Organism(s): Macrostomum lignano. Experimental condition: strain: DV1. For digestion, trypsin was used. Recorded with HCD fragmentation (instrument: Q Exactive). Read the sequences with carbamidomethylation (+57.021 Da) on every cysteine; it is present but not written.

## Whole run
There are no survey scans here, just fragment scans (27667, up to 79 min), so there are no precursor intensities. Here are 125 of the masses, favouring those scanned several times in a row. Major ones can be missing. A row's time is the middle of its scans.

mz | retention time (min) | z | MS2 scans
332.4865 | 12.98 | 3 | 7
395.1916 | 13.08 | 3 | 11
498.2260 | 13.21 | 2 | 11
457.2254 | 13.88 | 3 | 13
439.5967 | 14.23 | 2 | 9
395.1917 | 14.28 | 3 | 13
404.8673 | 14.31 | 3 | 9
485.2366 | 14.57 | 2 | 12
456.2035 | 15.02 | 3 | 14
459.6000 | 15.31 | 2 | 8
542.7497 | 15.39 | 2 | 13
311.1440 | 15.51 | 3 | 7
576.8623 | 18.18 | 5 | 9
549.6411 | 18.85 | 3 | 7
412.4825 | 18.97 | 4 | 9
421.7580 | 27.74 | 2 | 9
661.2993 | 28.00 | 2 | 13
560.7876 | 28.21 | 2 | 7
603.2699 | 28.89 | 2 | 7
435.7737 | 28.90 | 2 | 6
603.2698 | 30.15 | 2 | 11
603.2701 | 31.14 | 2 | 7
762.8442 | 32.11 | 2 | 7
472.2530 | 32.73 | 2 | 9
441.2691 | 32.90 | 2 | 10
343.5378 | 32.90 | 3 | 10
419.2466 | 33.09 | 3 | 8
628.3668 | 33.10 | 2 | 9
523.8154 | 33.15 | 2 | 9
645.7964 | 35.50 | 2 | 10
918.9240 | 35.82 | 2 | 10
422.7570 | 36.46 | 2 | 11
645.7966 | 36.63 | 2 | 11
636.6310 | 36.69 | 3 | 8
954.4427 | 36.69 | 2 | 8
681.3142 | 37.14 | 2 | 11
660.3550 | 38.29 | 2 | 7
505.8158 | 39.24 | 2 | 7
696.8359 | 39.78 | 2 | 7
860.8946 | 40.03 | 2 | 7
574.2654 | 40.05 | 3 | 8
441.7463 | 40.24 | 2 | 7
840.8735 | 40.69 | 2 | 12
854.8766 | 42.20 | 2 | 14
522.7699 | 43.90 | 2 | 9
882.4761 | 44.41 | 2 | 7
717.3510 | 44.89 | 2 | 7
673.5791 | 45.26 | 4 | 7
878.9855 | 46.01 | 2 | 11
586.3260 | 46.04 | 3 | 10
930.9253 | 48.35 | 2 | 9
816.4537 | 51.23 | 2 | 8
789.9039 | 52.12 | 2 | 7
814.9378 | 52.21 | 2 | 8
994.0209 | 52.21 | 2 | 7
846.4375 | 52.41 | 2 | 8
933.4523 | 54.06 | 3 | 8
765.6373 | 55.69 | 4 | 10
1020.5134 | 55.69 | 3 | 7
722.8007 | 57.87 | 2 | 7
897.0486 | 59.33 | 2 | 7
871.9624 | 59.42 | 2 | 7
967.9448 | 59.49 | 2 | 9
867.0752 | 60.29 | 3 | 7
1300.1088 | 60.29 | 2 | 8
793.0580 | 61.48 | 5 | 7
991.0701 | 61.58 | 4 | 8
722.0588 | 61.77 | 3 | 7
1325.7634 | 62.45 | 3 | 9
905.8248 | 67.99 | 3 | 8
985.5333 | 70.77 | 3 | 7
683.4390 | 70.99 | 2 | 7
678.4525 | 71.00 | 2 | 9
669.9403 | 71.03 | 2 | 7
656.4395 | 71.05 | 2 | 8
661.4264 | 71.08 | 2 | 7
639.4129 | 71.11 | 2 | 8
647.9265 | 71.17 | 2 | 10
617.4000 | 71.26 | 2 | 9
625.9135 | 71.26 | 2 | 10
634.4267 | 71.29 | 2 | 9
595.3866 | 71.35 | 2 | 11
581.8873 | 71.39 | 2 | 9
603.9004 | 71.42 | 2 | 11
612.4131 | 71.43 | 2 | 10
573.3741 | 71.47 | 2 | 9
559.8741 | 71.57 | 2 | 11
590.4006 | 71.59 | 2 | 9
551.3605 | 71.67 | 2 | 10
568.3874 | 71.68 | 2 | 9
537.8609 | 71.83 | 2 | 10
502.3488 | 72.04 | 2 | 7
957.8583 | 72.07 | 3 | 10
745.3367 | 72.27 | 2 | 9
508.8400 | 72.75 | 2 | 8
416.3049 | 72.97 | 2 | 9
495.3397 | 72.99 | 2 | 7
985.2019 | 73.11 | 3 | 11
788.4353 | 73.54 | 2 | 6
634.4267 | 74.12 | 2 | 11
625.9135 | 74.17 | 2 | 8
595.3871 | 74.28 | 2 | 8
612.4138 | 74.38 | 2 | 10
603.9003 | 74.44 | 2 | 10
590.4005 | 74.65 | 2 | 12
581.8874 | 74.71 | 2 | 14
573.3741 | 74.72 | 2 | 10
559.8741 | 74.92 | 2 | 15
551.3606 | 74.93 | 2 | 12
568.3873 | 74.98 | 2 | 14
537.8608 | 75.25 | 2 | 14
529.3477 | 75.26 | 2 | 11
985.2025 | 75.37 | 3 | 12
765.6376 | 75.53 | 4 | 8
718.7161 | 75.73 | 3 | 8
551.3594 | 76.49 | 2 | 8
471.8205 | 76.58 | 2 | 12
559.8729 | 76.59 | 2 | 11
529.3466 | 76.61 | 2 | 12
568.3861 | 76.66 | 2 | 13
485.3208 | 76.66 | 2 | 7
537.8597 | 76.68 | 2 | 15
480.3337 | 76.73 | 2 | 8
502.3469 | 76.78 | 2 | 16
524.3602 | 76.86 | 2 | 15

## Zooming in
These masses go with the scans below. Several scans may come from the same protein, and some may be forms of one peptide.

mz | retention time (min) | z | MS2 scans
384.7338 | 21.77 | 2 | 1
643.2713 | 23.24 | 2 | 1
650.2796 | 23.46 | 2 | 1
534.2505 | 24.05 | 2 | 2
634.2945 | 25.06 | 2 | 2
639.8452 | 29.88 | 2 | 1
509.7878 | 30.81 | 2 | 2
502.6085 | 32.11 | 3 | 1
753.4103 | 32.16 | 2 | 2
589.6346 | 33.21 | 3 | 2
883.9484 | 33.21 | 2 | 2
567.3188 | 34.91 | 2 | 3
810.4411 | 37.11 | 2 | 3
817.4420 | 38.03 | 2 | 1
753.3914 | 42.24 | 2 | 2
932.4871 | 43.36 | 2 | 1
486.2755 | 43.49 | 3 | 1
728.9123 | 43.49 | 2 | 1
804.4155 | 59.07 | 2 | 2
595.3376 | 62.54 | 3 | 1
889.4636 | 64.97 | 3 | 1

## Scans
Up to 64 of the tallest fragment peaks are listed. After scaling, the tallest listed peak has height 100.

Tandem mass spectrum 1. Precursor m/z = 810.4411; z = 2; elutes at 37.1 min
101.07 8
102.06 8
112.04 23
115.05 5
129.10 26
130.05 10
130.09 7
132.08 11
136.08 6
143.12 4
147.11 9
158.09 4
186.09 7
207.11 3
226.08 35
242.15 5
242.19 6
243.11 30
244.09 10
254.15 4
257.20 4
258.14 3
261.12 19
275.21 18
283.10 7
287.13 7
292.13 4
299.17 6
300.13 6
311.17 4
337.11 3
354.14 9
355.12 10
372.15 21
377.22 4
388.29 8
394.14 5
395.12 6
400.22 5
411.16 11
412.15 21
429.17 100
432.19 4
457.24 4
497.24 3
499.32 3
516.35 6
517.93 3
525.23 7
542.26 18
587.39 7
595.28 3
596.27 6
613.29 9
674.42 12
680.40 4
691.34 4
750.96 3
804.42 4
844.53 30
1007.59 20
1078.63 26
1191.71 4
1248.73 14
Matched peaks: 147.11 y1; 275.21 y2; 388.29 y3; 516.35 y4; 587.39 y5; 674.42 y6; 844.53 y8; 1007.59 y9; 1078.63 y10; 1191.71 y11; 1248.73 y12; 130.05 b1; 244.09 b2; 372.15 b3; 429.17 b4; 542.26 b5; 613.29 b6; 129.10 y1-H2O; 130.09 y1-NH3; 257.20 y2-H2O; 499.32 y4-NH3; 226.08 b2-H2O; 354.14 b3-H2O; 355.12 b3-NH3; 411.16 b4-H2O; 412.15 b4-NH3; 525.23 b5-NH3; 595.28 b6-H2O; 596.27 b6-NH3; 102.06 a1; 158.09 internal QG-CO; 186.09 internal QG; 242.15 internal QI; 242.19 internal IK; 243.11 internal NQ; 258.14 internal GLS; 287.13 internal SAQ; 292.13 internal AYG; 299.17 internal QGL; 300.13 internal NQG; 400.22 internal LSAQ; 101.07 Imm-Q; 136.08 Imm-Y
Candidate: (+42.01)-SNQGLAYGLSAQIKK
Posterior probability: 99%
Close rivals: none
From: Calponin-homology (CH) domain-containing protein (A0A1I8FUG4)

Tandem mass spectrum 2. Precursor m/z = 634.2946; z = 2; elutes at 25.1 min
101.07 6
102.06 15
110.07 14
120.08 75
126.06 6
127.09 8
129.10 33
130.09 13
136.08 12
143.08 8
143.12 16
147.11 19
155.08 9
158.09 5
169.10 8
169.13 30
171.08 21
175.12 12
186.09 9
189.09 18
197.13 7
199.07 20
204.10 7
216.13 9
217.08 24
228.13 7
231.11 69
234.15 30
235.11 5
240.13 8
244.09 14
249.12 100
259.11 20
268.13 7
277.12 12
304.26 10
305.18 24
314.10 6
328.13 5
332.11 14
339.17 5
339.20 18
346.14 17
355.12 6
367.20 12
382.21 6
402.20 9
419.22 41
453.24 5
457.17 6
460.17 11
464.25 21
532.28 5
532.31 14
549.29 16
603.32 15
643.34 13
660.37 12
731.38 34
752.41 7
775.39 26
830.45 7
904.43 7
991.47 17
Matched peaks: 147.11 y1; 234.15 y2; 305.18 y3; 419.22 y4; 532.31 y5; 660.37 y6; 775.39 y7; 904.43 y8; 991.47 y9; 277.12 b2; 129.10 y1-H2O; 130.09 y1-NH3; 216.13 y2-H2O; 402.20 y4-NH3; 643.34 y6-NH3; 259.11 b2-H2O; 346.14 b3-H2O; 102.06 a1; 249.12 a2; 189.09 internal SE-CO; 199.07 internal SE-H2O; 217.08 internal SE; 228.13 internal IN; 235.11 internal FS; 244.09 internal DQ; 314.10 internal SED-H2O; 332.11 internal SED; 460.17 internal SEDQ; 101.07 Imm-Q; 120.08 Imm-F
Candidate: EFSEDQINASK
Posterior probability: 99%
Close rivals: none
From: a variant or close relative of Calponin-homology (CH) domain-containing protein (A0A1I8FUG4)

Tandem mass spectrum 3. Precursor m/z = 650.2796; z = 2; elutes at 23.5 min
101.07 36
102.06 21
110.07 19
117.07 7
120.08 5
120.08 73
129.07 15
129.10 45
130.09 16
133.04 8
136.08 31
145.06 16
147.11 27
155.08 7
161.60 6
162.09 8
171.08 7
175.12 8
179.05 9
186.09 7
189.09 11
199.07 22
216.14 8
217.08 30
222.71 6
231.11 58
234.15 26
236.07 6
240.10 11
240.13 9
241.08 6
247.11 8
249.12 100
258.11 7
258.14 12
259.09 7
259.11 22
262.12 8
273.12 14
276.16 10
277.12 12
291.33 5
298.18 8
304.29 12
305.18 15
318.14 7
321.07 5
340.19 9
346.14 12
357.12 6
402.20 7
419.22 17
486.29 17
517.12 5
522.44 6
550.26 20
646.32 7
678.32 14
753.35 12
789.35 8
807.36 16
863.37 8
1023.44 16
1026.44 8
Matched peaks: 147.11 y1; 234.15 y2; 305.18 y3; 419.22 y4; 550.26 y5; 678.32 y6; 807.36 y7; 1023.44 y9; 277.12 b2; 129.10 y1-H2O; 130.09 y1-NH3; 216.14 y2-H2O; 402.20 y4-NH3; 789.35 y7-H2O; 259.11 b2-H2O; 346.14 b3-H2O; 102.06 a1; 249.12 a2; 186.09 internal NA; 189.09 internal SE-CO; 199.07 internal SE-H2O; 217.08 internal SE; 240.10 internal EQ-H2O; 241.08 internal EE-H2O; 258.11 internal EQ; 259.09 internal EE; 273.12 internal NAS; 101.07 Imm-Q; 120.08 Imm-F
Candidate: EFSEEQMNASK
Posterior probability: 99%
Close rivals: none
From: Calponin-homology (CH) domain-containing protein (A0A1I8FUG4)

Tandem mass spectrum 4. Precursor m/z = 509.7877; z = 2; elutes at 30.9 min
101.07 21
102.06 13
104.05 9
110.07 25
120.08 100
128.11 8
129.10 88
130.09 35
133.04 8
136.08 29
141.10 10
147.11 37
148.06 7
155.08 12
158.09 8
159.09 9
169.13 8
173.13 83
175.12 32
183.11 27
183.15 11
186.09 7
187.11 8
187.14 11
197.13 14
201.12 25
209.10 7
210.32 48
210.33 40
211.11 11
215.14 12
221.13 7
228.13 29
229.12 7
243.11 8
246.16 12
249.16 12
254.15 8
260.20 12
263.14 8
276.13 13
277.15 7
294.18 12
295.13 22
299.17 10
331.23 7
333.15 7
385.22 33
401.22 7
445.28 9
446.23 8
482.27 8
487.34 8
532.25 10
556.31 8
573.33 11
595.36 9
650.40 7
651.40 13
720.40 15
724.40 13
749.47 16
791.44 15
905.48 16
Matched peaks: 147.11 y1; 260.20 y2; 331.23 y3; 445.28 y4; 573.33 y5; 720.40 y6; 791.44 y7; 905.48 y8; 228.13 b2; 299.17 b3; 446.23 b4; 129.10 y1-H2O; 130.09 y1-NH3; 556.31 y5-NH3; 211.11 b2-NH3; 333.15 internal NAF; 101.07 Imm-Q; 120.08 Imm-F
Candidate: INAFQNAIK
Posterior probability: 99%
Close rivals: none
From: Calponin-homology (CH) domain-containing protein (A0A1I8FUG4)

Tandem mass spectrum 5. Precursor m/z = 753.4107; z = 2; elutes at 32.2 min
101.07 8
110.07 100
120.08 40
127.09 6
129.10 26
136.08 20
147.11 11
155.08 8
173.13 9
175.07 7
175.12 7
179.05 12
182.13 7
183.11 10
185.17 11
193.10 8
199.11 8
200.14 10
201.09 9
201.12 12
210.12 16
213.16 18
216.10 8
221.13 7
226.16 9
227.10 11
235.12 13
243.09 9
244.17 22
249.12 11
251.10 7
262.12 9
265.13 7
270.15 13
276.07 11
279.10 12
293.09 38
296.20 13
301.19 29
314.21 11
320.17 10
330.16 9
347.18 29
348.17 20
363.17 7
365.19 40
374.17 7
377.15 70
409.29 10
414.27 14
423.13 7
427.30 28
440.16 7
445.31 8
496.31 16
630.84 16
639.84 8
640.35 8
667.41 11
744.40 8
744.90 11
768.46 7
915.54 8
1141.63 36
Matched peaks: 147.11 y1; 244.17 y2; 301.19 y3; 414.27 y4; 667.41 y7; 768.46 y8; 915.54 y9; 1141.63 y11; 639.84 y12(2+); 365.19 b3; 129.10 y1-H2O; 226.16 y2-H2O; 496.31 y5-NH3; 630.84 y12-H2O(2+); 210.12 b2-H2O; 347.18 b3-H2O; 348.17 b3-NH3; 101.07 a1; 200.14 a2; 744.40 parent-H2O(2+); 744.90 parent-NH3(2+); 127.09 internal GP-CO; 155.08 internal GP; 185.17 internal VL-CO; 199.11 internal PE-CO; 213.16 internal VL; 221.13 internal FT-CO; 227.10 internal PE; 235.12 internal HP; 249.12 internal FT; 374.17 internal PEF; 110.07 Imm-H; 120.08 Imm-F; 640.35 y12(2+) isotope
Candidate: QVHPEFTGPVLGPK
Posterior probability: 99%
Close rivals: none
From: Calponin-homology (CH) domain-containing protein (A0A1I8FUG4)

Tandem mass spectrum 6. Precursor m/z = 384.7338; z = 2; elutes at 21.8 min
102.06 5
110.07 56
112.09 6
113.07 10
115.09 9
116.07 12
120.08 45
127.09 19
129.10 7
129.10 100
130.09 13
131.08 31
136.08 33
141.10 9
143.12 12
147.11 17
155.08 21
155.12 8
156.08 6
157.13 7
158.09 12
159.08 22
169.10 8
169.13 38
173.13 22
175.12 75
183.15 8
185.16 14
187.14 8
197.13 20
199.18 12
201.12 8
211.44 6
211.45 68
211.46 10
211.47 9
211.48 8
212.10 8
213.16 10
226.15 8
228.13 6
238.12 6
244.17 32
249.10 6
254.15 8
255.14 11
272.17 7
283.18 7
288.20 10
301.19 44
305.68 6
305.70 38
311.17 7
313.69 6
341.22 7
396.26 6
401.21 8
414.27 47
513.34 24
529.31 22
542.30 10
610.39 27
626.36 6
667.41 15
Relative to scan 5, the neutral mass is about 737.35 Da lighter. The peaks in common include that scan's y1, y2, y3, y4 and y7.
Matched peaks: 147.11 y1; 244.17 y2; 301.19 y3; 414.27 y4; 513.34 y5; 610.39 y6; 305.70 y6(2+); 667.41 y7; 159.08 b2; 129.10 y1-H2O; 130.09 y1-NH3; 226.15 y2-H2O; 283.18 y3-H2O; 396.26 y4-H2O; 238.12 b3-H2O; 131.08 a2; 228.13 a3; 254.15 internal GPV
Candidate: TGPVLGPK
Posterior probability: 99%
Close rivals: none
From: Calponin-homology (CH) domain-containing protein (A0A1I8FUG4)

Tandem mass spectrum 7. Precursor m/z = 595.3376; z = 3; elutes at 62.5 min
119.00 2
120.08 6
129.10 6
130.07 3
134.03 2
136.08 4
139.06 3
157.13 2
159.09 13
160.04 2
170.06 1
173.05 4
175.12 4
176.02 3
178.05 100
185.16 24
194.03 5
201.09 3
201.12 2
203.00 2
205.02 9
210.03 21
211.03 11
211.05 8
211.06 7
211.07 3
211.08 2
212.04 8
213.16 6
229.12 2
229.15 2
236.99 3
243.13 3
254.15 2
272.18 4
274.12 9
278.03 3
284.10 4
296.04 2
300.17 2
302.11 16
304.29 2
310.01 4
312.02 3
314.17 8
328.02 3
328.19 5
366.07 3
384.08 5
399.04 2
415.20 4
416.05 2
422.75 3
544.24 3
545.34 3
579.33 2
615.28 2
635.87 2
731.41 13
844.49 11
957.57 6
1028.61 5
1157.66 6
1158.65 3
Matched peaks: 175.12 y1; 545.34 y4; 731.41 y6; 844.49 y7; 422.75 y7(2+); 957.57 y8; 1028.61 y9; 1157.66 y10; 579.33 y10(2+); 635.87 y11(2+); 213.16 b2; 328.19 b3; 185.16 a2; 314.17 internal IEA; 415.20 internal LDW; 544.24 internal DWIE; 159.09 Imm-W
Candidate: VLDWIEAIIGEKLER
Posterior probability: 99%
Close rivals: none
From: Calponin-homology (CH) domain-containing protein (A0A1I8FUG4)

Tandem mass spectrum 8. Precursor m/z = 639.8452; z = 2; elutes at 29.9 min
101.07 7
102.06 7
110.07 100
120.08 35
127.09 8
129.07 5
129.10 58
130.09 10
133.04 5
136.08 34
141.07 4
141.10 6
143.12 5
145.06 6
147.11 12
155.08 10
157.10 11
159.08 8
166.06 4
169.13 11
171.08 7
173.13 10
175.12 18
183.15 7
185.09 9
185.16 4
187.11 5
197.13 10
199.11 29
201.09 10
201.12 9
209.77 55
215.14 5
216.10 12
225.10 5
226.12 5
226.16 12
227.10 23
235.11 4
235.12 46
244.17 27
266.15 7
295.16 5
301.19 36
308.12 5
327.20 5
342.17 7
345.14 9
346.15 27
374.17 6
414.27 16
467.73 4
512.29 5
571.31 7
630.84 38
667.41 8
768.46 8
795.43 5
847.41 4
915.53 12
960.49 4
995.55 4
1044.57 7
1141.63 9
Compared with scan 5, this peptide measures about 227.13 Da lighter. Shared peaks include that scan's y1, y2, y3, y4, y7, y8, y9 and y11.
Matched peaks: 147.11 y1; 244.17 y2; 301.19 y3; 414.27 y4; 667.41 y7; 768.46 y8; 915.53 y9; 1044.57 y10; 1141.63 y11; 571.31 y11(2+); 235.12 b2; 129.10 y1-H2O; 130.09 y1-NH3; 226.16 y2-H2O; 346.15 b3-H2O; 847.41 b8-H2O; 960.49 b9-H2O; 630.84 parent-H2O(2+); 127.09 internal GP-CO; 141.07 internal TG-H2O; 155.08 internal GP; 159.08 internal TG; 169.13 internal PV-CO; 197.13 internal PV; 199.11 internal PE-CO; 227.10 internal PE; 374.17 internal PEF; 102.06 Imm-E; 110.07 Imm-H; 120.08 Imm-F
Candidate: HPEFTGPVLGPK
Posterior probability: 99%
Close rivals: none
From: Calponin-homology (CH) domain-containing protein (A0A1I8FUG4)

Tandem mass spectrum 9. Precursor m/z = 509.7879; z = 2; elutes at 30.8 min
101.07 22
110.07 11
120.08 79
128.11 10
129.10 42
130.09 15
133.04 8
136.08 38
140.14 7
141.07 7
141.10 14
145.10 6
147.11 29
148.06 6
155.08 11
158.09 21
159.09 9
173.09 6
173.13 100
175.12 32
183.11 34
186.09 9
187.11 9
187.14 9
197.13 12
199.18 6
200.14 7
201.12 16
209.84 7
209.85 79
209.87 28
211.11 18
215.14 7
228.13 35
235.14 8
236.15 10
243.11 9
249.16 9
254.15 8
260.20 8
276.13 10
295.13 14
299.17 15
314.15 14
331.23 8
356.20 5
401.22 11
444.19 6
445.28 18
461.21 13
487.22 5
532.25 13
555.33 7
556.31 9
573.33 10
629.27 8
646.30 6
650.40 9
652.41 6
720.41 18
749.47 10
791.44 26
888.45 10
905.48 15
The same precursor as scan 4 and at about the same time. The peaks in common include scan 4's y1, y2, y3, y4, y5, y6, y7 and y8.
Matched peaks: 147.11 y1; 260.20 y2; 331.23 y3; 445.28 y4; 573.33 y5; 720.41 y6; 791.44 y7; 905.48 y8; 228.13 b2; 299.17 b3; 129.10 y1-H2O; 130.09 y1-NH3; 556.31 y5-NH3; 888.45 y8-NH3; 211.11 b2-NH3; 200.14 a2; 314.15 internal QNA; 461.21 internal NAFQ; 101.07 Imm-Q; 120.08 Imm-F
Candidate: INAFQNAIK
Posterior probability: 99%
Close rivals: none
From: Calponin-homology (CH) domain-containing protein (A0A1I8FUG4)

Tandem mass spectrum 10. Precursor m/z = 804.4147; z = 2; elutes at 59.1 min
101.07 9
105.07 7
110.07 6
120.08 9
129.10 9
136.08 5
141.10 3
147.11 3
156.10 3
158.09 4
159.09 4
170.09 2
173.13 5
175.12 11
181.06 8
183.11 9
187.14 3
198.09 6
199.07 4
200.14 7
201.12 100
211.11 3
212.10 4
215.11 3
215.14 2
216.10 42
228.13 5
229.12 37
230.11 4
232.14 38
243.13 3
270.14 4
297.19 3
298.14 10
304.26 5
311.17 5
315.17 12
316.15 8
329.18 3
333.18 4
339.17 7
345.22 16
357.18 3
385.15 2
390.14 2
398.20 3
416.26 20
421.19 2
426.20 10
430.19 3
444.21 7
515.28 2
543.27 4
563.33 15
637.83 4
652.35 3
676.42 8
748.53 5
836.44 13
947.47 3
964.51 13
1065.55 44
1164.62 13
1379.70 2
Matched peaks: 175.12 y1; 232.14 y2; 345.22 y3; 416.26 y4; 563.33 y5; 676.42 y6; 836.44 y7; 964.51 y8; 1065.55 y9; 1164.62 y10; 1379.70 y12; 229.12 b2; 316.15 b3; 444.21 b4; 543.27 b5; 158.09 y1-NH3; 215.11 y2-NH3; 947.47 y8-NH3; 637.83 y11-H2O(2+); 211.11 b2-H2O; 298.14 b3-H2O; 426.20 b4-H2O; 201.12 a2; 515.28 a5; 198.09 internal SQ-H2O; 200.14 internal QV-CO; 212.10 internal TQ-H2O; 216.10 internal SQ; 228.13 internal QV; 230.11 internal TQ; 311.17 internal ISQ-H2O; 315.17 internal SQV; 329.18 internal ISQ; 390.14 internal TQC; 421.19 internal CLF; 101.07 Imm-Q; 120.08 Imm-F
Candidate: DISQVTQCLFALGR
Posterior probability: 99%
Close rivals: none
From: Calponin-homology (CH) domain-containing protein (A0A1I8FUG4)

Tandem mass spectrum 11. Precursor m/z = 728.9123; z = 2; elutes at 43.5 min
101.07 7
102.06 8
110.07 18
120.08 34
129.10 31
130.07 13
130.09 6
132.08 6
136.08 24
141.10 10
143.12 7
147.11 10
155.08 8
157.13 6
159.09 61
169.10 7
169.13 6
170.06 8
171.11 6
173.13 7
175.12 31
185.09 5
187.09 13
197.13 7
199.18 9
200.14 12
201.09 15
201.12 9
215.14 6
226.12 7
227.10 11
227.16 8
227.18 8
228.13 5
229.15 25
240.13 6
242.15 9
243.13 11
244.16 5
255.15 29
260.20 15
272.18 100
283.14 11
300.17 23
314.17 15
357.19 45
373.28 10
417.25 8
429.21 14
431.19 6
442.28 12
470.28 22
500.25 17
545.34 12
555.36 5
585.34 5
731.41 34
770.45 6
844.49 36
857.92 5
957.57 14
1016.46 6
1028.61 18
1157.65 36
Against scan 7, the neutral mass is about 327.18 Da lighter. Recurring here: scan 7's y1, y4, y6, y7, y8, y9 and y10.
Matched peaks: 175.12 y1; 417.25 y3; 545.34 y4; 731.41 y6; 844.49 y7; 957.57 y8; 1028.61 y9; 1157.65 y10; 300.17 b2; 429.21 b3; 500.25 b4; 272.18 a2; 143.12 internal IG-CO; 171.11 internal IG; 199.18 internal II-CO; 201.09 internal EA; 215.14 internal IE-CO; 227.18 internal II; 243.13 internal IE; 314.17 internal IEA; 102.06 Imm-E; 159.09 Imm-W
Candidate: WIEAIIGEKLER
Posterior probability: 99%
Close rivals: none
From: Calponin-homology (CH) domain-containing protein (A0A1I8FUG4)

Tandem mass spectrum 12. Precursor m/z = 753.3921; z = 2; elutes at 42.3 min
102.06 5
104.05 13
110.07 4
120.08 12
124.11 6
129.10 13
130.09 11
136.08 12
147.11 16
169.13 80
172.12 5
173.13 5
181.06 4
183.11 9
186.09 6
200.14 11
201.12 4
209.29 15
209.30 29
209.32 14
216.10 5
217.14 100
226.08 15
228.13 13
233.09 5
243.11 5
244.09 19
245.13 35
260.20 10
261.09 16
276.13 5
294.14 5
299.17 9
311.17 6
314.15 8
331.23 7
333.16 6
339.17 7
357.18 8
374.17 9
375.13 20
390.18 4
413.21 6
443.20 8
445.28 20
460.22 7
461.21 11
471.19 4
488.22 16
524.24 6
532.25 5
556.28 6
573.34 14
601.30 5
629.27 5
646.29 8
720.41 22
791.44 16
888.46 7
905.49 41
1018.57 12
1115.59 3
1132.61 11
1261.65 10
Relative to scan 9, this peptide measures about 487.21 Da heavier. The peaks in common include scan 9's y1, y2, y3, y4, y5, y6, y7 and y8.
Matched peaks: 147.11 y1; 260.20 y2; 331.23 y3; 445.28 y4; 573.34 y5; 720.41 y6; 791.44 y7; 905.49 y8; 1018.57 y9; 1132.61 y10; 1261.65 y11; 245.13 b2; 374.17 b3; 488.22 b4; 601.30 b5; 129.10 y1-H2O; 130.09 y1-NH3; 888.46 y8-NH3; 1115.59 y10-NH3; 471.19 b4-NH3; 217.14 a2; 460.22 a4; 186.09 internal NA; 200.14 internal NI-CO; 216.10 internal EN-CO; 226.08 internal EN-H2O; 228.13 internal NI; 233.09 internal ME-CO; 243.11 internal QN; 244.09 internal EN; 261.09 internal ME; 276.13 internal FQ; 299.17 internal INA; 314.15 internal QNA; 333.16 internal NAF; 339.17 internal ENI-H2O; 357.18 internal ENI; 375.13 internal MEN; 390.18 internal FQN; 413.21 internal NINA; 461.21 internal NAFQ; 102.06 Imm-E; 104.05 Imm-M; 120.08 Imm-F
Candidate: IMENINAFQNAIK
Posterior probability: 99%
Close rivals: none
From: Calponin-homology (CH) domain-containing protein (A0A1I8FUG4)

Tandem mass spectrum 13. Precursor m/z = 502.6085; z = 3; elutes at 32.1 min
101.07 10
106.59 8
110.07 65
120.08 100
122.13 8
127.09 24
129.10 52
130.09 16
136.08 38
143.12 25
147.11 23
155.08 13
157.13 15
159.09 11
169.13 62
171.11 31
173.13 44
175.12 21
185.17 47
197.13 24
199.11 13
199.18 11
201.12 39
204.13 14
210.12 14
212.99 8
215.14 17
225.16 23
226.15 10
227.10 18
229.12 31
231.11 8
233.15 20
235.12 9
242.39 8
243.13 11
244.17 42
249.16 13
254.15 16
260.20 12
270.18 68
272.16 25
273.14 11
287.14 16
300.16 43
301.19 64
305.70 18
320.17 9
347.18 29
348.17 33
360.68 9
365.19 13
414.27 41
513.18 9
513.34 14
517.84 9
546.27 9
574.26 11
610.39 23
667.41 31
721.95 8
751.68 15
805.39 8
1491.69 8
Same neutral mass as scan 5, in a different charge state and at about the same time. Recurring here: scan 5's b3, y1, y2, y3, y4 and y7.
Matched peaks: 147.11 y1; 244.17 y2; 301.19 y3; 414.27 y4; 513.34 y5; 610.39 y6; 305.70 y6(2+); 667.41 y7; 365.19 b3; 129.10 y1-H2O; 130.09 y1-NH3; 226.15 y2-H2O; 210.12 b2-H2O; 347.18 b3-H2O; 348.17 b3-NH3; 574.26 b5-NH3; 287.14 b5-H2O(2+); 360.68 b6-H2O(2+); 101.07 a1; 254.15 internal GPV; 270.18 internal VLG; 110.07 Imm-H; 120.08 Imm-F
Candidate: QVHPEFTGPVLGPK
Posterior probability: 99%
Close rivals: none
From: Calponin-homology (CH) domain-containing protein (A0A1I8FUG4)

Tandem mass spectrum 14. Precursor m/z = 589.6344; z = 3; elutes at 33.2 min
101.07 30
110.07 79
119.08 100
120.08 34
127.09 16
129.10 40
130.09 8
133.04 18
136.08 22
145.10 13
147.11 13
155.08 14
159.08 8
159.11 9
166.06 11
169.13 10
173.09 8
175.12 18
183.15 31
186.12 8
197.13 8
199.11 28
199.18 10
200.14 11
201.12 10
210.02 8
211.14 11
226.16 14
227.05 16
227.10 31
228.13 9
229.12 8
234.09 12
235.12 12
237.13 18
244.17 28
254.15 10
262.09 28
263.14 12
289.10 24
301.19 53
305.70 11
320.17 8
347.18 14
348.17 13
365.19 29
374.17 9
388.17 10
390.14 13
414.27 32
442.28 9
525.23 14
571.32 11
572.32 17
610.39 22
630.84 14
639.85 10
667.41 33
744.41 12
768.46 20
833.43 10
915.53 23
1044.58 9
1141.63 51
Relative to scan 5, this peptide measures about 261.07 Da heavier. Shared peaks include that scan's y2, y3, y4, y7, y8, y9, y11 and y12(2+).
Matched peaks: 147.11 y1; 244.17 y2; 301.19 y3; 414.27 y4; 610.39 y6; 305.70 y6(2+); 667.41 y7; 768.46 y8; 915.53 y9; 1044.58 y10; 1141.63 y11; 571.32 y11(2+); 639.85 y12(2+); 833.43 y15(2+); 262.09 b2; 390.14 b3; 129.10 y1-H2O; 130.09 y1-NH3; 226.16 y2-H2O; 630.84 y12-H2O(2+); 744.41 y14-H2O(2+); 234.09 a2; 127.09 internal GP-CO; 155.08 internal GP; 159.08 internal TG; 169.13 internal PV-CO; 197.13 internal PV; 199.11 internal PE-CO; 200.14 internal QV-CO; 227.10 internal PE; 228.13 internal QV; 235.12 internal HP; 237.13 internal VH; 254.15 internal GPV; 289.10 internal CQ; 365.19 internal QVH; 374.17 internal PEF; 388.17 internal CQV; 525.23 internal CQVH; 101.07 Imm-Q; 110.07 Imm-H; 120.08 Imm-F; 133.04 Imm-C(cam)
Candidate: TCQVHPEFTGPVLGPK
Posterior probability: 99%
Close rivals: none
From: Calponin-homology (CH) domain-containing protein (A0A1I8FUG4)

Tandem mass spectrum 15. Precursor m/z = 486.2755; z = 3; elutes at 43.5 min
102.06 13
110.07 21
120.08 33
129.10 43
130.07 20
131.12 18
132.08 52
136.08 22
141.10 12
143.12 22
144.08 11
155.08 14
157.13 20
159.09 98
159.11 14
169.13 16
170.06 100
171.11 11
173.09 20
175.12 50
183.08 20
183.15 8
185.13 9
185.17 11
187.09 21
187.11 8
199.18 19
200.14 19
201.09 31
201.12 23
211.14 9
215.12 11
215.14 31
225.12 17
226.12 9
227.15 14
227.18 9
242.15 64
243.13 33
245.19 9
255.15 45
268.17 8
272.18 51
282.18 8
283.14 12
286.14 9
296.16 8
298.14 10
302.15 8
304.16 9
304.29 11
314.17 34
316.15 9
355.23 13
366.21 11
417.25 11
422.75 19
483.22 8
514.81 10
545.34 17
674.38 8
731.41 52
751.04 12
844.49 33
The same neutral mass as scan 11, at another charge and at about the same time. The peaks in common include that scan's y1, y3, y4, y6 and y7.
Matched peaks: 175.12 y1; 304.16 y2; 417.25 y3; 545.34 y4; 674.38 y5; 731.41 y6; 366.21 y6(2+); 844.49 y7; 422.75 y7(2+); 514.81 y9(2+); 272.18 a2; 296.16 internal IEA-H2O; 314.17 internal IEA; 355.23 internal AIIG; 102.06 Imm-E; 159.09 Imm-W
Candidate: WIEAIIGEKLER
Posterior probability: 99%
Close rivals: none
From: Calponin-homology (CH) domain-containing protein (A0A1I8FUG4)

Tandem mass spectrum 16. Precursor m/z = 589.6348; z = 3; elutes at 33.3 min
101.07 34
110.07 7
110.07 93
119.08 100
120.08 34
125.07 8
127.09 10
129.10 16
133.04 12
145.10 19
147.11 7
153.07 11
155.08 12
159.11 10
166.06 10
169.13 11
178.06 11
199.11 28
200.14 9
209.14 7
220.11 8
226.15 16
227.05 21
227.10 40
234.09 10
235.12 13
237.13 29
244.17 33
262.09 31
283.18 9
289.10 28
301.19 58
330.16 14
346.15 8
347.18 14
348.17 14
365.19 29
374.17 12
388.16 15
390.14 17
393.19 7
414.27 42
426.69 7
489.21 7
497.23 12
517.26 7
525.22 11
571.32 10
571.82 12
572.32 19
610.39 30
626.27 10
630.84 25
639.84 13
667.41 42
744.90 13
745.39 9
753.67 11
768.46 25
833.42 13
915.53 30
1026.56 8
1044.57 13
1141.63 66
Same precursor as scan 14 and at about the same time. Recurring here: scan 14's y7, y8, y9, y10, y11, y11(2+), y12(2+) and y15(2+).
Matched peaks: 147.11 y1; 244.17 y2; 301.19 y3; 414.27 y4; 610.39 y6; 667.41 y7; 768.46 y8; 915.53 y9; 1044.57 y10; 1141.63 y11; 571.32 y11(2+); 639.84 y12(2+); 833.42 y15(2+); 262.09 b2; 390.14 b3; 489.21 b4; 626.27 b5; 426.69 b7(2+); 129.10 y1-H2O; 226.15 y2-H2O; 283.18 y3-H2O; 1026.56 y10-H2O; 630.84 y12-H2O(2+); 744.90 y14-NH3(2+); 234.09 a2; 127.09 internal GP-CO; 155.08 internal GP; 199.11 internal PE-CO; 209.14 internal VH-CO; 227.10 internal PE; 235.12 internal HP; 237.13 internal VH; 289.10 internal CQ; 365.19 internal QVH; 374.17 internal PEF; 388.16 internal CQV; 525.22 internal CQVH; 101.07 Imm-Q; 110.07 Imm-H; 120.08 Imm-F; 133.04 Imm-C(cam); 571.82 y11(2+) isotope
Candidate: TCQVHPEFTGPVLGPK
Posterior probability: 99%
Close rivals: none
From: Calponin-homology (CH) domain-containing protein (A0A1I8FUG4)

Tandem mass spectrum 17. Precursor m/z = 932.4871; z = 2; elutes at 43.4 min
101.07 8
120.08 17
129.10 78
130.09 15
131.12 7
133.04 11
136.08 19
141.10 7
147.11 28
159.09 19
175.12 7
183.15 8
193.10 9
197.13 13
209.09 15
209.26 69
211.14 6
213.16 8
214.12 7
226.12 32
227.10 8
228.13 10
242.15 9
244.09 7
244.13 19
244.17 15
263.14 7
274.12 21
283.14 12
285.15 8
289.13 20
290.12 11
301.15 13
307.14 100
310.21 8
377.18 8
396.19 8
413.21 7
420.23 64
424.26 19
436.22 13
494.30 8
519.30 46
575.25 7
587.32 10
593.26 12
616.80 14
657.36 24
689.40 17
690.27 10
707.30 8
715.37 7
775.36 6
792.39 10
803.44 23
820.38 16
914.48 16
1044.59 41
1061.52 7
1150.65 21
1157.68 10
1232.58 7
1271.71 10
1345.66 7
Matched peaks: 147.11 y1; 307.14 y2; 420.23 y3; 519.30 y4; 689.40 y6; 803.44 y7; 1044.59 y9; 1157.68 y10; 1271.71 y11; 244.13 b2; 301.15 b3; 593.26 b5; 707.30 b6; 820.38 b7; 1061.52 b9; 1232.58 b11; 616.80 b11(2+); 1345.66 b12; 129.10 y1-H2O; 130.09 y1-NH3; 289.13 y2-H2O; 290.12 y2-NH3; 914.48 y8-NH3; 226.12 b2-H2O; 227.10 b2-NH3; 283.14 b3-H2O; 575.25 b5-H2O; 690.27 b6-NH3; 792.39 a7; 213.16 internal IV; 228.13 internal NI; 242.15 internal LQ; 244.09 internal EN; 274.12 internal LC; 285.15 internal NGI; 413.21 internal LQNG; 101.07 Imm-Q; 133.04 Imm-C(cam); 136.08 Imm-Y
Candidate: DKGYENILQNGIVLCK
Posterior probability: 99%
Close rivals: none
From: Calponin-homology (CH) domain-containing protein (A0A1I8FUG4)

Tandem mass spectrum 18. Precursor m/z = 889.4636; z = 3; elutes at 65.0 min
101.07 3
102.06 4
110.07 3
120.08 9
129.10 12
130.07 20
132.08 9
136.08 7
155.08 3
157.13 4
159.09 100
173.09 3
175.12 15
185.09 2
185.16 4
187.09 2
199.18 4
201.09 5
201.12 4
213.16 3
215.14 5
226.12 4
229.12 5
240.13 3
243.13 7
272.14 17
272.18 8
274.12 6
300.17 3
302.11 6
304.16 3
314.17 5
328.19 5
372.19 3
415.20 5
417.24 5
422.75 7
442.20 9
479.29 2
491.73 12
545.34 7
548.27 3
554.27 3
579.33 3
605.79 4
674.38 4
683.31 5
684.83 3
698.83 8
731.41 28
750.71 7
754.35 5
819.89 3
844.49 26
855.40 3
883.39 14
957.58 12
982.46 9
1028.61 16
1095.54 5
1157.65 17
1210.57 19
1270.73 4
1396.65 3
Relative to scan 7, this peptide measures about 882.38 Da heavier. The peaks in common include scan 7's y4, y6, y7, y7(2+), y8, y9, y10 and y10(2+). Moved by the same mass: scan 7's b2 to 1095.54 (b10 here), b3 to 1210.57 (b11 here).
Matched peaks: 175.12 y1; 304.16 y2; 417.24 y3; 545.34 y4; 674.38 y5; 731.41 y6; 844.49 y7; 422.75 y7(2+); 957.58 y8; 479.29 y8(2+); 1028.61 y9; 1157.65 y10; 579.33 y10(2+); 1270.73 y11; 272.14 b2; 554.27 b5; 683.31 b6; 754.35 b7; 883.39 b8; 442.20 b8(2+); 982.46 b9; 491.73 b9(2+); 1095.54 b10; 548.27 b10(2+); 1210.57 b11; 605.79 b11(2+); 1396.65 b12; 698.83 b12(2+); 819.89 b14(2+); 855.40 b15(2+); 155.08 internal PG; 173.09 internal EA-CO; 185.16 internal VL-CO; 201.09 internal EA; 201.12 internal EV-CO; 213.16 internal VL; 215.14 internal IE-CO; 229.12 internal EV; 243.13 internal IE; 272.18 internal WI-CO; 274.12 internal DW-CO; 300.17 internal WI; 302.11 internal DW; 314.17 internal IEA; 328.19 internal VLD; 415.20 internal LDW; 101.07 Imm-Q; 102.06 Imm-E; 159.09 Imm-W
Candidate: RDPGQEAEVLDWIEAIIGEKLER
Posterior probability: 99%
Close rivals: none
From: Calponin-homology (CH) domain-containing protein (A0A1I8FUG4)

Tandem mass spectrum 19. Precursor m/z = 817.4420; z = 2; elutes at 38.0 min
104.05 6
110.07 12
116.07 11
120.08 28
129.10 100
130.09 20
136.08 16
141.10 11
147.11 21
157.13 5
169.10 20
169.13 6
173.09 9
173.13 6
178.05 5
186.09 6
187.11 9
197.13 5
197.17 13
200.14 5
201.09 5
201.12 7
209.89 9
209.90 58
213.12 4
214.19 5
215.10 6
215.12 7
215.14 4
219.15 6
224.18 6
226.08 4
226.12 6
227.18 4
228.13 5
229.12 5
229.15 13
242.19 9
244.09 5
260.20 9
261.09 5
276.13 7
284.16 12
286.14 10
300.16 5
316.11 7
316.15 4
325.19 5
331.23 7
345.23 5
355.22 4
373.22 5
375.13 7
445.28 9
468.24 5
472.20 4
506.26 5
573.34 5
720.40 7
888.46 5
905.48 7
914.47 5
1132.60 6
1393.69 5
Against scan 12, this peptide measures about 128.10 Da heavier. Recurring here: that scan's y1, y2, y3, y4, y5, y6, y8 and y10. Moved by the same mass: scan 12's b2 to 373.22 (b3 here).
Matched peaks: 147.11 y1; 260.20 y2; 331.23 y3; 445.28 y4; 573.34 y5; 720.40 y6; 905.48 y8; 1132.60 y10; 242.19 b2; 373.22 b3; 914.47 b8; 129.10 y1-H2O; 130.09 y1-NH3; 888.46 y8-NH3; 224.18 b2-H2O; 355.22 b3-H2O; 214.19 a2; 345.23 a3; 375.13 internal MEN; 104.05 Imm-M; 120.08 Imm-F
Candidate: KIMENINAFQNAIK
Posterior probability: 99%
Close rivals: none
From: Calponin-homology (CH) domain-containing protein (A0A1I8FUG4)

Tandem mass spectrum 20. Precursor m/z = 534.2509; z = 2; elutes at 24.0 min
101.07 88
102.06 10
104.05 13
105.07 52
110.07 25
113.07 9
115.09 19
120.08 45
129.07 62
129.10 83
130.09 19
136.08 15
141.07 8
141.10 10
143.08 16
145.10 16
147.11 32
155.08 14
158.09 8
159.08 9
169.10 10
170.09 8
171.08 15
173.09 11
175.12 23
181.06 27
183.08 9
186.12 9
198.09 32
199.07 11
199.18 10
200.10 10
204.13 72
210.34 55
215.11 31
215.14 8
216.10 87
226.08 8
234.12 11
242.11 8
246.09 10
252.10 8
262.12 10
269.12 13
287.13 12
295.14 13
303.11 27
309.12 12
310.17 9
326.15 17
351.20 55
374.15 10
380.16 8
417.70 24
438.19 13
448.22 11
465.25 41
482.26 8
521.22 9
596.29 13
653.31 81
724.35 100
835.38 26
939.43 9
Matched peaks: 147.11 y1; 204.13 y2; 351.20 y3; 465.25 y4; 596.29 y5; 653.31 y6; 724.35 y7; 939.43 y9; 129.07 b2; 216.10 b3; 129.10 y1-H2O; 130.09 y1-NH3; 186.12 y2-H2O; 448.22 y4-NH3; 835.38 y8-NH3; 198.09 b3-H2O; 326.15 b4-H2O; 101.07 a2; 141.07 internal AS-H2O; 159.08 internal AS; 200.10 internal QA; 234.12 internal NF-CO; 246.09 internal MN; 262.12 internal NF; 269.12 internal ASQ-H2O; 287.13 internal ASQ; 303.11 internal GMN; 374.15 internal AGMN; 104.05 Imm-M; 120.08 Imm-F
Candidate: GASQAGMNFGK
Posterior probability: 99%
Close rivals: none
From: Calponin-homology (CH) domain-containing protein (A0A1I8FUG4)

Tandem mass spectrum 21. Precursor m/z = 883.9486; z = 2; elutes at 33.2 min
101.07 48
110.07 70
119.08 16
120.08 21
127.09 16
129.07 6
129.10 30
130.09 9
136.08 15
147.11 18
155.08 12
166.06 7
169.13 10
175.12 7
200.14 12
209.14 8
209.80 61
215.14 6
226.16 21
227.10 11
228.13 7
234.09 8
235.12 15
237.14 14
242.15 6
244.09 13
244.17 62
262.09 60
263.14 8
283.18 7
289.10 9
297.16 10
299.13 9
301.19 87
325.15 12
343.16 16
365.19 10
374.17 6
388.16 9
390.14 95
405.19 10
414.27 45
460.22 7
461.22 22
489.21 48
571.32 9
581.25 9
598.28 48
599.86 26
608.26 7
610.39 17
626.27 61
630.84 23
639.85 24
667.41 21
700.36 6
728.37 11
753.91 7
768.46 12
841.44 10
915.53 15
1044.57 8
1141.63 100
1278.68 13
The same neutral mass as scan 16, in a different charge state and at about the same time. Shared peaks include scan 16's y6, y7, y8, y9, y10, y11, y11(2+) and y12(2+).
Matched peaks: 147.11 y1; 244.17 y2; 301.19 y3; 414.27 y4; 610.39 y6; 667.41 y7; 768.46 y8; 915.53 y9; 1044.57 y10; 1141.63 y11; 571.32 y11(2+); 1278.68 y12; 639.85 y12(2+); 262.09 b2; 390.14 b3; 489.21 b4; 626.27 b5; 129.10 y1-H2O; 130.09 y1-NH3; 226.16 y2-H2O; 283.18 y3-H2O; 630.84 y12-H2O(2+); 608.26 b5-H2O; 234.09 a2; 461.22 a4; 598.28 a5; 127.09 internal GP-CO; 155.08 internal GP; 200.14 internal QV-CO; 209.14 internal VH-CO; 227.10 internal PE; 228.13 internal QV; 235.12 internal HP; 237.14 internal VH; 289.10 internal CQ; 365.19 internal QVH; 374.17 internal PEF; 388.16 internal CQV; 101.07 Imm-Q; 110.07 Imm-H; 120.08 Imm-F
Candidate: TCQVHPEFTGPVLGPK
Posterior probability: 99%
Close rivals: none
From: Calponin-homology (CH) domain-containing protein (A0A1I8FUG4)

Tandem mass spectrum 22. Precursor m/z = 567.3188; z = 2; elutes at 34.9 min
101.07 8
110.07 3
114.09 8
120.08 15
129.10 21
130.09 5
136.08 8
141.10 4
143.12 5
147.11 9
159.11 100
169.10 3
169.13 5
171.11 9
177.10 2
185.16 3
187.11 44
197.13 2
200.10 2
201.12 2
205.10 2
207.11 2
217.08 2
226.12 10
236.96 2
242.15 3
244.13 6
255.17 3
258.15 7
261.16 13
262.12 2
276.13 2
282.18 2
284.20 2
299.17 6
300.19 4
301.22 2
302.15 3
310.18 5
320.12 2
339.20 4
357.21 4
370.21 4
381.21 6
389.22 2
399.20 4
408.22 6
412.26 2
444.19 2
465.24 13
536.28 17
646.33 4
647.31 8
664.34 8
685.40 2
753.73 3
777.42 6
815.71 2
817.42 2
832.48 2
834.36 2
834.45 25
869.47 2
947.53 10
Matched peaks: 147.11 y1; 261.16 y2; 408.22 y3; 465.24 y4; 536.28 y5; 664.34 y6; 777.42 y7; 389.22 y7(2+); 834.45 y8; 947.53 y9; 187.11 b2; 300.19 b3; 357.21 b4; 129.10 y1-H2O; 130.09 y1-NH3; 244.13 y2-NH3; 647.31 y6-NH3; 817.42 y8-NH3; 169.10 b2-H2O; 282.18 b3-H2O; 339.20 b4-H2O; 159.11 a2; 143.12 internal IG-CO; 171.11 internal IG; 177.10 internal GF-CO; 200.10 internal QA; 205.10 internal GF; 242.15 internal LQ; 262.12 internal FN; 276.13 internal AGF; 284.20 internal IGL; 299.17 internal GLQ; 370.21 internal GLQA; 412.26 internal IGLQ; 101.07 Imm-Q; 120.08 Imm-F
Candidate: SVIGLQAGFNK
Posterior probability: 99%
Close rivals: none
From: Calponin-homology (CH) domain-containing protein (A0A1I8FUG4)

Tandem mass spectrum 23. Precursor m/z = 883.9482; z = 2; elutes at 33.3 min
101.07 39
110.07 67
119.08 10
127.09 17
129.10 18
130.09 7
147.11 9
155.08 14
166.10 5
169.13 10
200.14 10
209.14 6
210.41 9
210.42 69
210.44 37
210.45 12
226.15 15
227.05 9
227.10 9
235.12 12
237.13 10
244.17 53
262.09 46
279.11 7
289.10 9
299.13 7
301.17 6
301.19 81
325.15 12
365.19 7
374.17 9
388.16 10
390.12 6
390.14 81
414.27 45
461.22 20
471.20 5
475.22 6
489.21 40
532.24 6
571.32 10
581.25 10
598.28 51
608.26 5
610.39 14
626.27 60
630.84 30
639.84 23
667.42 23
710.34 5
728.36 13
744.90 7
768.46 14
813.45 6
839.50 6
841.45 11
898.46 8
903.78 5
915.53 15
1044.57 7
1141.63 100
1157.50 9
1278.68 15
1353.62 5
Same neutral mass as scan 14, at another charge and at about the same time. Shared peaks include scan 14's y6, y7, y8, y9, y10, y11, y11(2+) and y12(2+).
Matched peaks: 147.11 y1; 244.17 y2; 301.19 y3; 414.27 y4; 610.39 y6; 667.42 y7; 768.46 y8; 915.53 y9; 1044.57 y10; 1141.63 y11; 571.32 y11(2+); 1278.68 y12; 639.84 y12(2+); 262.09 b2; 390.14 b3; 489.21 b4; 626.27 b5; 1157.50 b10; 1353.62 b12; 129.10 y1-H2O; 130.09 y1-NH3; 226.15 y2-H2O; 630.84 y12-H2O(2+); 744.90 y14-NH3(2+); 471.20 b4-H2O; 608.26 b5-H2O; 461.22 a4; 598.28 a5; 127.09 internal GP-CO; 155.08 internal GP; 209.14 internal VH-CO; 227.10 internal PE; 235.12 internal HP; 237.13 internal VH; 289.10 internal CQ; 365.19 internal QVH; 374.17 internal PEF; 388.16 internal CQV; 475.22 internal PEFT; 532.24 internal PEFTG; 101.07 Imm-Q; 110.07 Imm-H
Candidate: TCQVHPEFTGPVLGPK
Posterior probability: 99%
Close rivals: none
From: Calponin-homology (CH) domain-containing protein (A0A1I8FUG4)

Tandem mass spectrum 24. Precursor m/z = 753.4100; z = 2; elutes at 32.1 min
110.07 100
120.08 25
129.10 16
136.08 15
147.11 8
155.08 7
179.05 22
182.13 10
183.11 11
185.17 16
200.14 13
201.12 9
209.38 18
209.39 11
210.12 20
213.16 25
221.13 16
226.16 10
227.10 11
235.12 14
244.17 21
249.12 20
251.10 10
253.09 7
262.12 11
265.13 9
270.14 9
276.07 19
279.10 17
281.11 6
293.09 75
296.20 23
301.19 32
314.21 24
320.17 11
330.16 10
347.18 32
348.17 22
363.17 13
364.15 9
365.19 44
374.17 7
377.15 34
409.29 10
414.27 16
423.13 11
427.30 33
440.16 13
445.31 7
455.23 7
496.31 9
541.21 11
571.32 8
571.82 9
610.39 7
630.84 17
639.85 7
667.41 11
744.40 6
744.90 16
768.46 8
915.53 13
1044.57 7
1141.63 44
Same precursor as scan 5 and at about the same time. Recurring here: that scan's y2, y3, y4, y7, y8, y9, y11 and y12(2+).
Matched peaks: 147.11 y1; 244.17 y2; 301.19 y3; 414.27 y4; 610.39 y6; 667.41 y7; 768.46 y8; 915.53 y9; 1044.57 y10; 1141.63 y11; 571.32 y11(2+); 639.85 y12(2+); 365.19 b3; 129.10 y1-H2O; 226.16 y2-H2O; 496.31 y5-NH3; 630.84 y12-H2O(2+); 210.12 b2-H2O; 347.18 b3-H2O; 348.17 b3-NH3; 200.14 a2; 744.40 parent-H2O(2+); 744.90 parent-NH3(2+); 155.08 internal GP; 185.17 internal VL-CO; 213.16 internal VL; 221.13 internal FT-CO; 227.10 internal PE; 235.12 internal HP; 249.12 internal FT; 374.17 internal PEF; 110.07 Imm-H; 120.08 Imm-F; 571.82 y11(2+) isotope
Candidate: QVHPEFTGPVLGPK
Posterior probability: 99%
Close rivals: none
From: Calponin-homology (CH) domain-containing protein (A0A1I8FUG4)

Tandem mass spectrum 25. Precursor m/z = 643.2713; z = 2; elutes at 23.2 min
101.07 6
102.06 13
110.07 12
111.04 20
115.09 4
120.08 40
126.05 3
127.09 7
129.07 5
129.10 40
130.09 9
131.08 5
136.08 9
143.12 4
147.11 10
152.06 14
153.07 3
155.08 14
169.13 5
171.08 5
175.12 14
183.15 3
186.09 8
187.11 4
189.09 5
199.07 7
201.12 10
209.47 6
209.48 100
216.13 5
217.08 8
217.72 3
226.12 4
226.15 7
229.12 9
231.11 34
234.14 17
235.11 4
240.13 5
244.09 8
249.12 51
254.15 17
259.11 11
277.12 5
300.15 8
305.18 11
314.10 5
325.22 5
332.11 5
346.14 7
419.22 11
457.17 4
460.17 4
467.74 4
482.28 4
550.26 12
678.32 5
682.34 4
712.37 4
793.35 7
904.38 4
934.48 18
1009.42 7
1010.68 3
Matched peaks: 147.11 y1; 234.14 y2; 305.18 y3; 419.22 y4; 550.26 y5; 678.32 y6; 793.35 y7; 1009.42 y9; 277.12 b2; 129.10 y1-H2O; 130.09 y1-NH3; 216.13 y2-H2O; 904.38 y8-H2O; 259.11 b2-H2O; 346.14 b3-H2O; 102.06 a1; 249.12 a2; 314.10 internal SED-H2O; 332.11 internal SED; 460.17 internal SEDQ; 101.07 Imm-Q; 120.08 Imm-F
Candidate: EFSEDQMNASK
Posterior probability: 99%
Close rivals: none
From: a variant or close relative of Calponin-homology (CH) domain-containing protein (A0A1I8FUG4)

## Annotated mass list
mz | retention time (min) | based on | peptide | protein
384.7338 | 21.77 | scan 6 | TGPVLGPK | Calponin-homology (CH) domain-containing protein (A0A1I8FUG4)
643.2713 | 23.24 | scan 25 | EFSEDQMNASK | a variant or close relative of Calponin-homology (CH) domain-containing protein (A0A1I8FUG4)
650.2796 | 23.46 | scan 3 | EFSEEQMNASK | Calponin-homology (CH) domain-containing protein (A0A1I8FUG4)
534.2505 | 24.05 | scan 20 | GASQAGMNFGK | Calponin-homology (CH) domain-containing protein (A0A1I8FUG4)
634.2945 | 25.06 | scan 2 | EFSEDQINASK | a variant or close relative of Calponin-homology (CH) domain-containing protein (A0A1I8FUG4)
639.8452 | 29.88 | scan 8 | HPEFTGPVLGPK | Calponin-homology (CH) domain-containing protein (A0A1I8FUG4)
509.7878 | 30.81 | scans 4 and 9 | INAFQNAIK | Calponin-homology (CH) domain-containing protein (A0A1I8FUG4)
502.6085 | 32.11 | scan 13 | QVHPEFTGPVLGPK | Calponin-homology (CH) domain-containing protein (A0A1I8FUG4)
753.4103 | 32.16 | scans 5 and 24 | QVHPEFTGPVLGPK | Calponin-homology (CH) domain-containing protein (A0A1I8FUG4)
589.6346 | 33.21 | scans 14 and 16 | TCQVHPEFTGPVLGPK | Calponin-homology (CH) domain-containing protein (A0A1I8FUG4)
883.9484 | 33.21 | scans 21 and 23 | TCQVHPEFTGPVLGPK | Calponin-homology (CH) domain-containing protein (A0A1I8FUG4)
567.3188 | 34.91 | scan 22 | SVIGLQAGFNK | Calponin-homology (CH) domain-containing protein (A0A1I8FUG4)
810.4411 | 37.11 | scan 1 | (+42.01)-SNQGLAYGLSAQIKK | Calponin-homology (CH) domain-containing protein (A0A1I8FUG4)
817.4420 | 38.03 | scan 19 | KIMENINAFQNAIK | Calponin-homology (CH) domain-containing protein (A0A1I8FUG4)
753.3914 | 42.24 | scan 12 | IMENINAFQNAIK | Calponin-homology (CH) domain-containing protein (A0A1I8FUG4)
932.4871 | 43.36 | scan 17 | DKGYENILQNGIVLCK | Calponin-homology (CH) domain-containing protein (A0A1I8FUG4)
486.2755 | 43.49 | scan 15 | WIEAIIGEKLER | Calponin-homology (CH) domain-containing protein (A0A1I8FUG4)
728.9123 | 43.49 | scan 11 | WIEAIIGEKLER | Calponin-homology (CH) domain-containing protein (A0A1I8FUG4)
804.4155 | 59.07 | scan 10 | DISQVTQCLFALGR | Calponin-homology (CH) domain-containing protein (A0A1I8FUG4)
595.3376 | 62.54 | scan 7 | VLDWIEAIIGEKLER | Calponin-homology (CH) domain-containing protein (A0A1I8FUG4)
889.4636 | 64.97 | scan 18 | RDPGQEAEVLDWIEAIIGEKLER | Calponin-homology (CH) domain-containing protein (A0A1I8FUG4)

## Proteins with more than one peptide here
- Scans 1, 2, 3, 4, 5, 6, 7, 8, 9, 10, 11, 12, 13, 14, 15, 16, 17, 18, 19, 20, 21, 22, 23, 24 and 25: 18 peptides of Calponin-homology (CH) domain-containing protein (A0A1I8FUG4) or of its close relatives.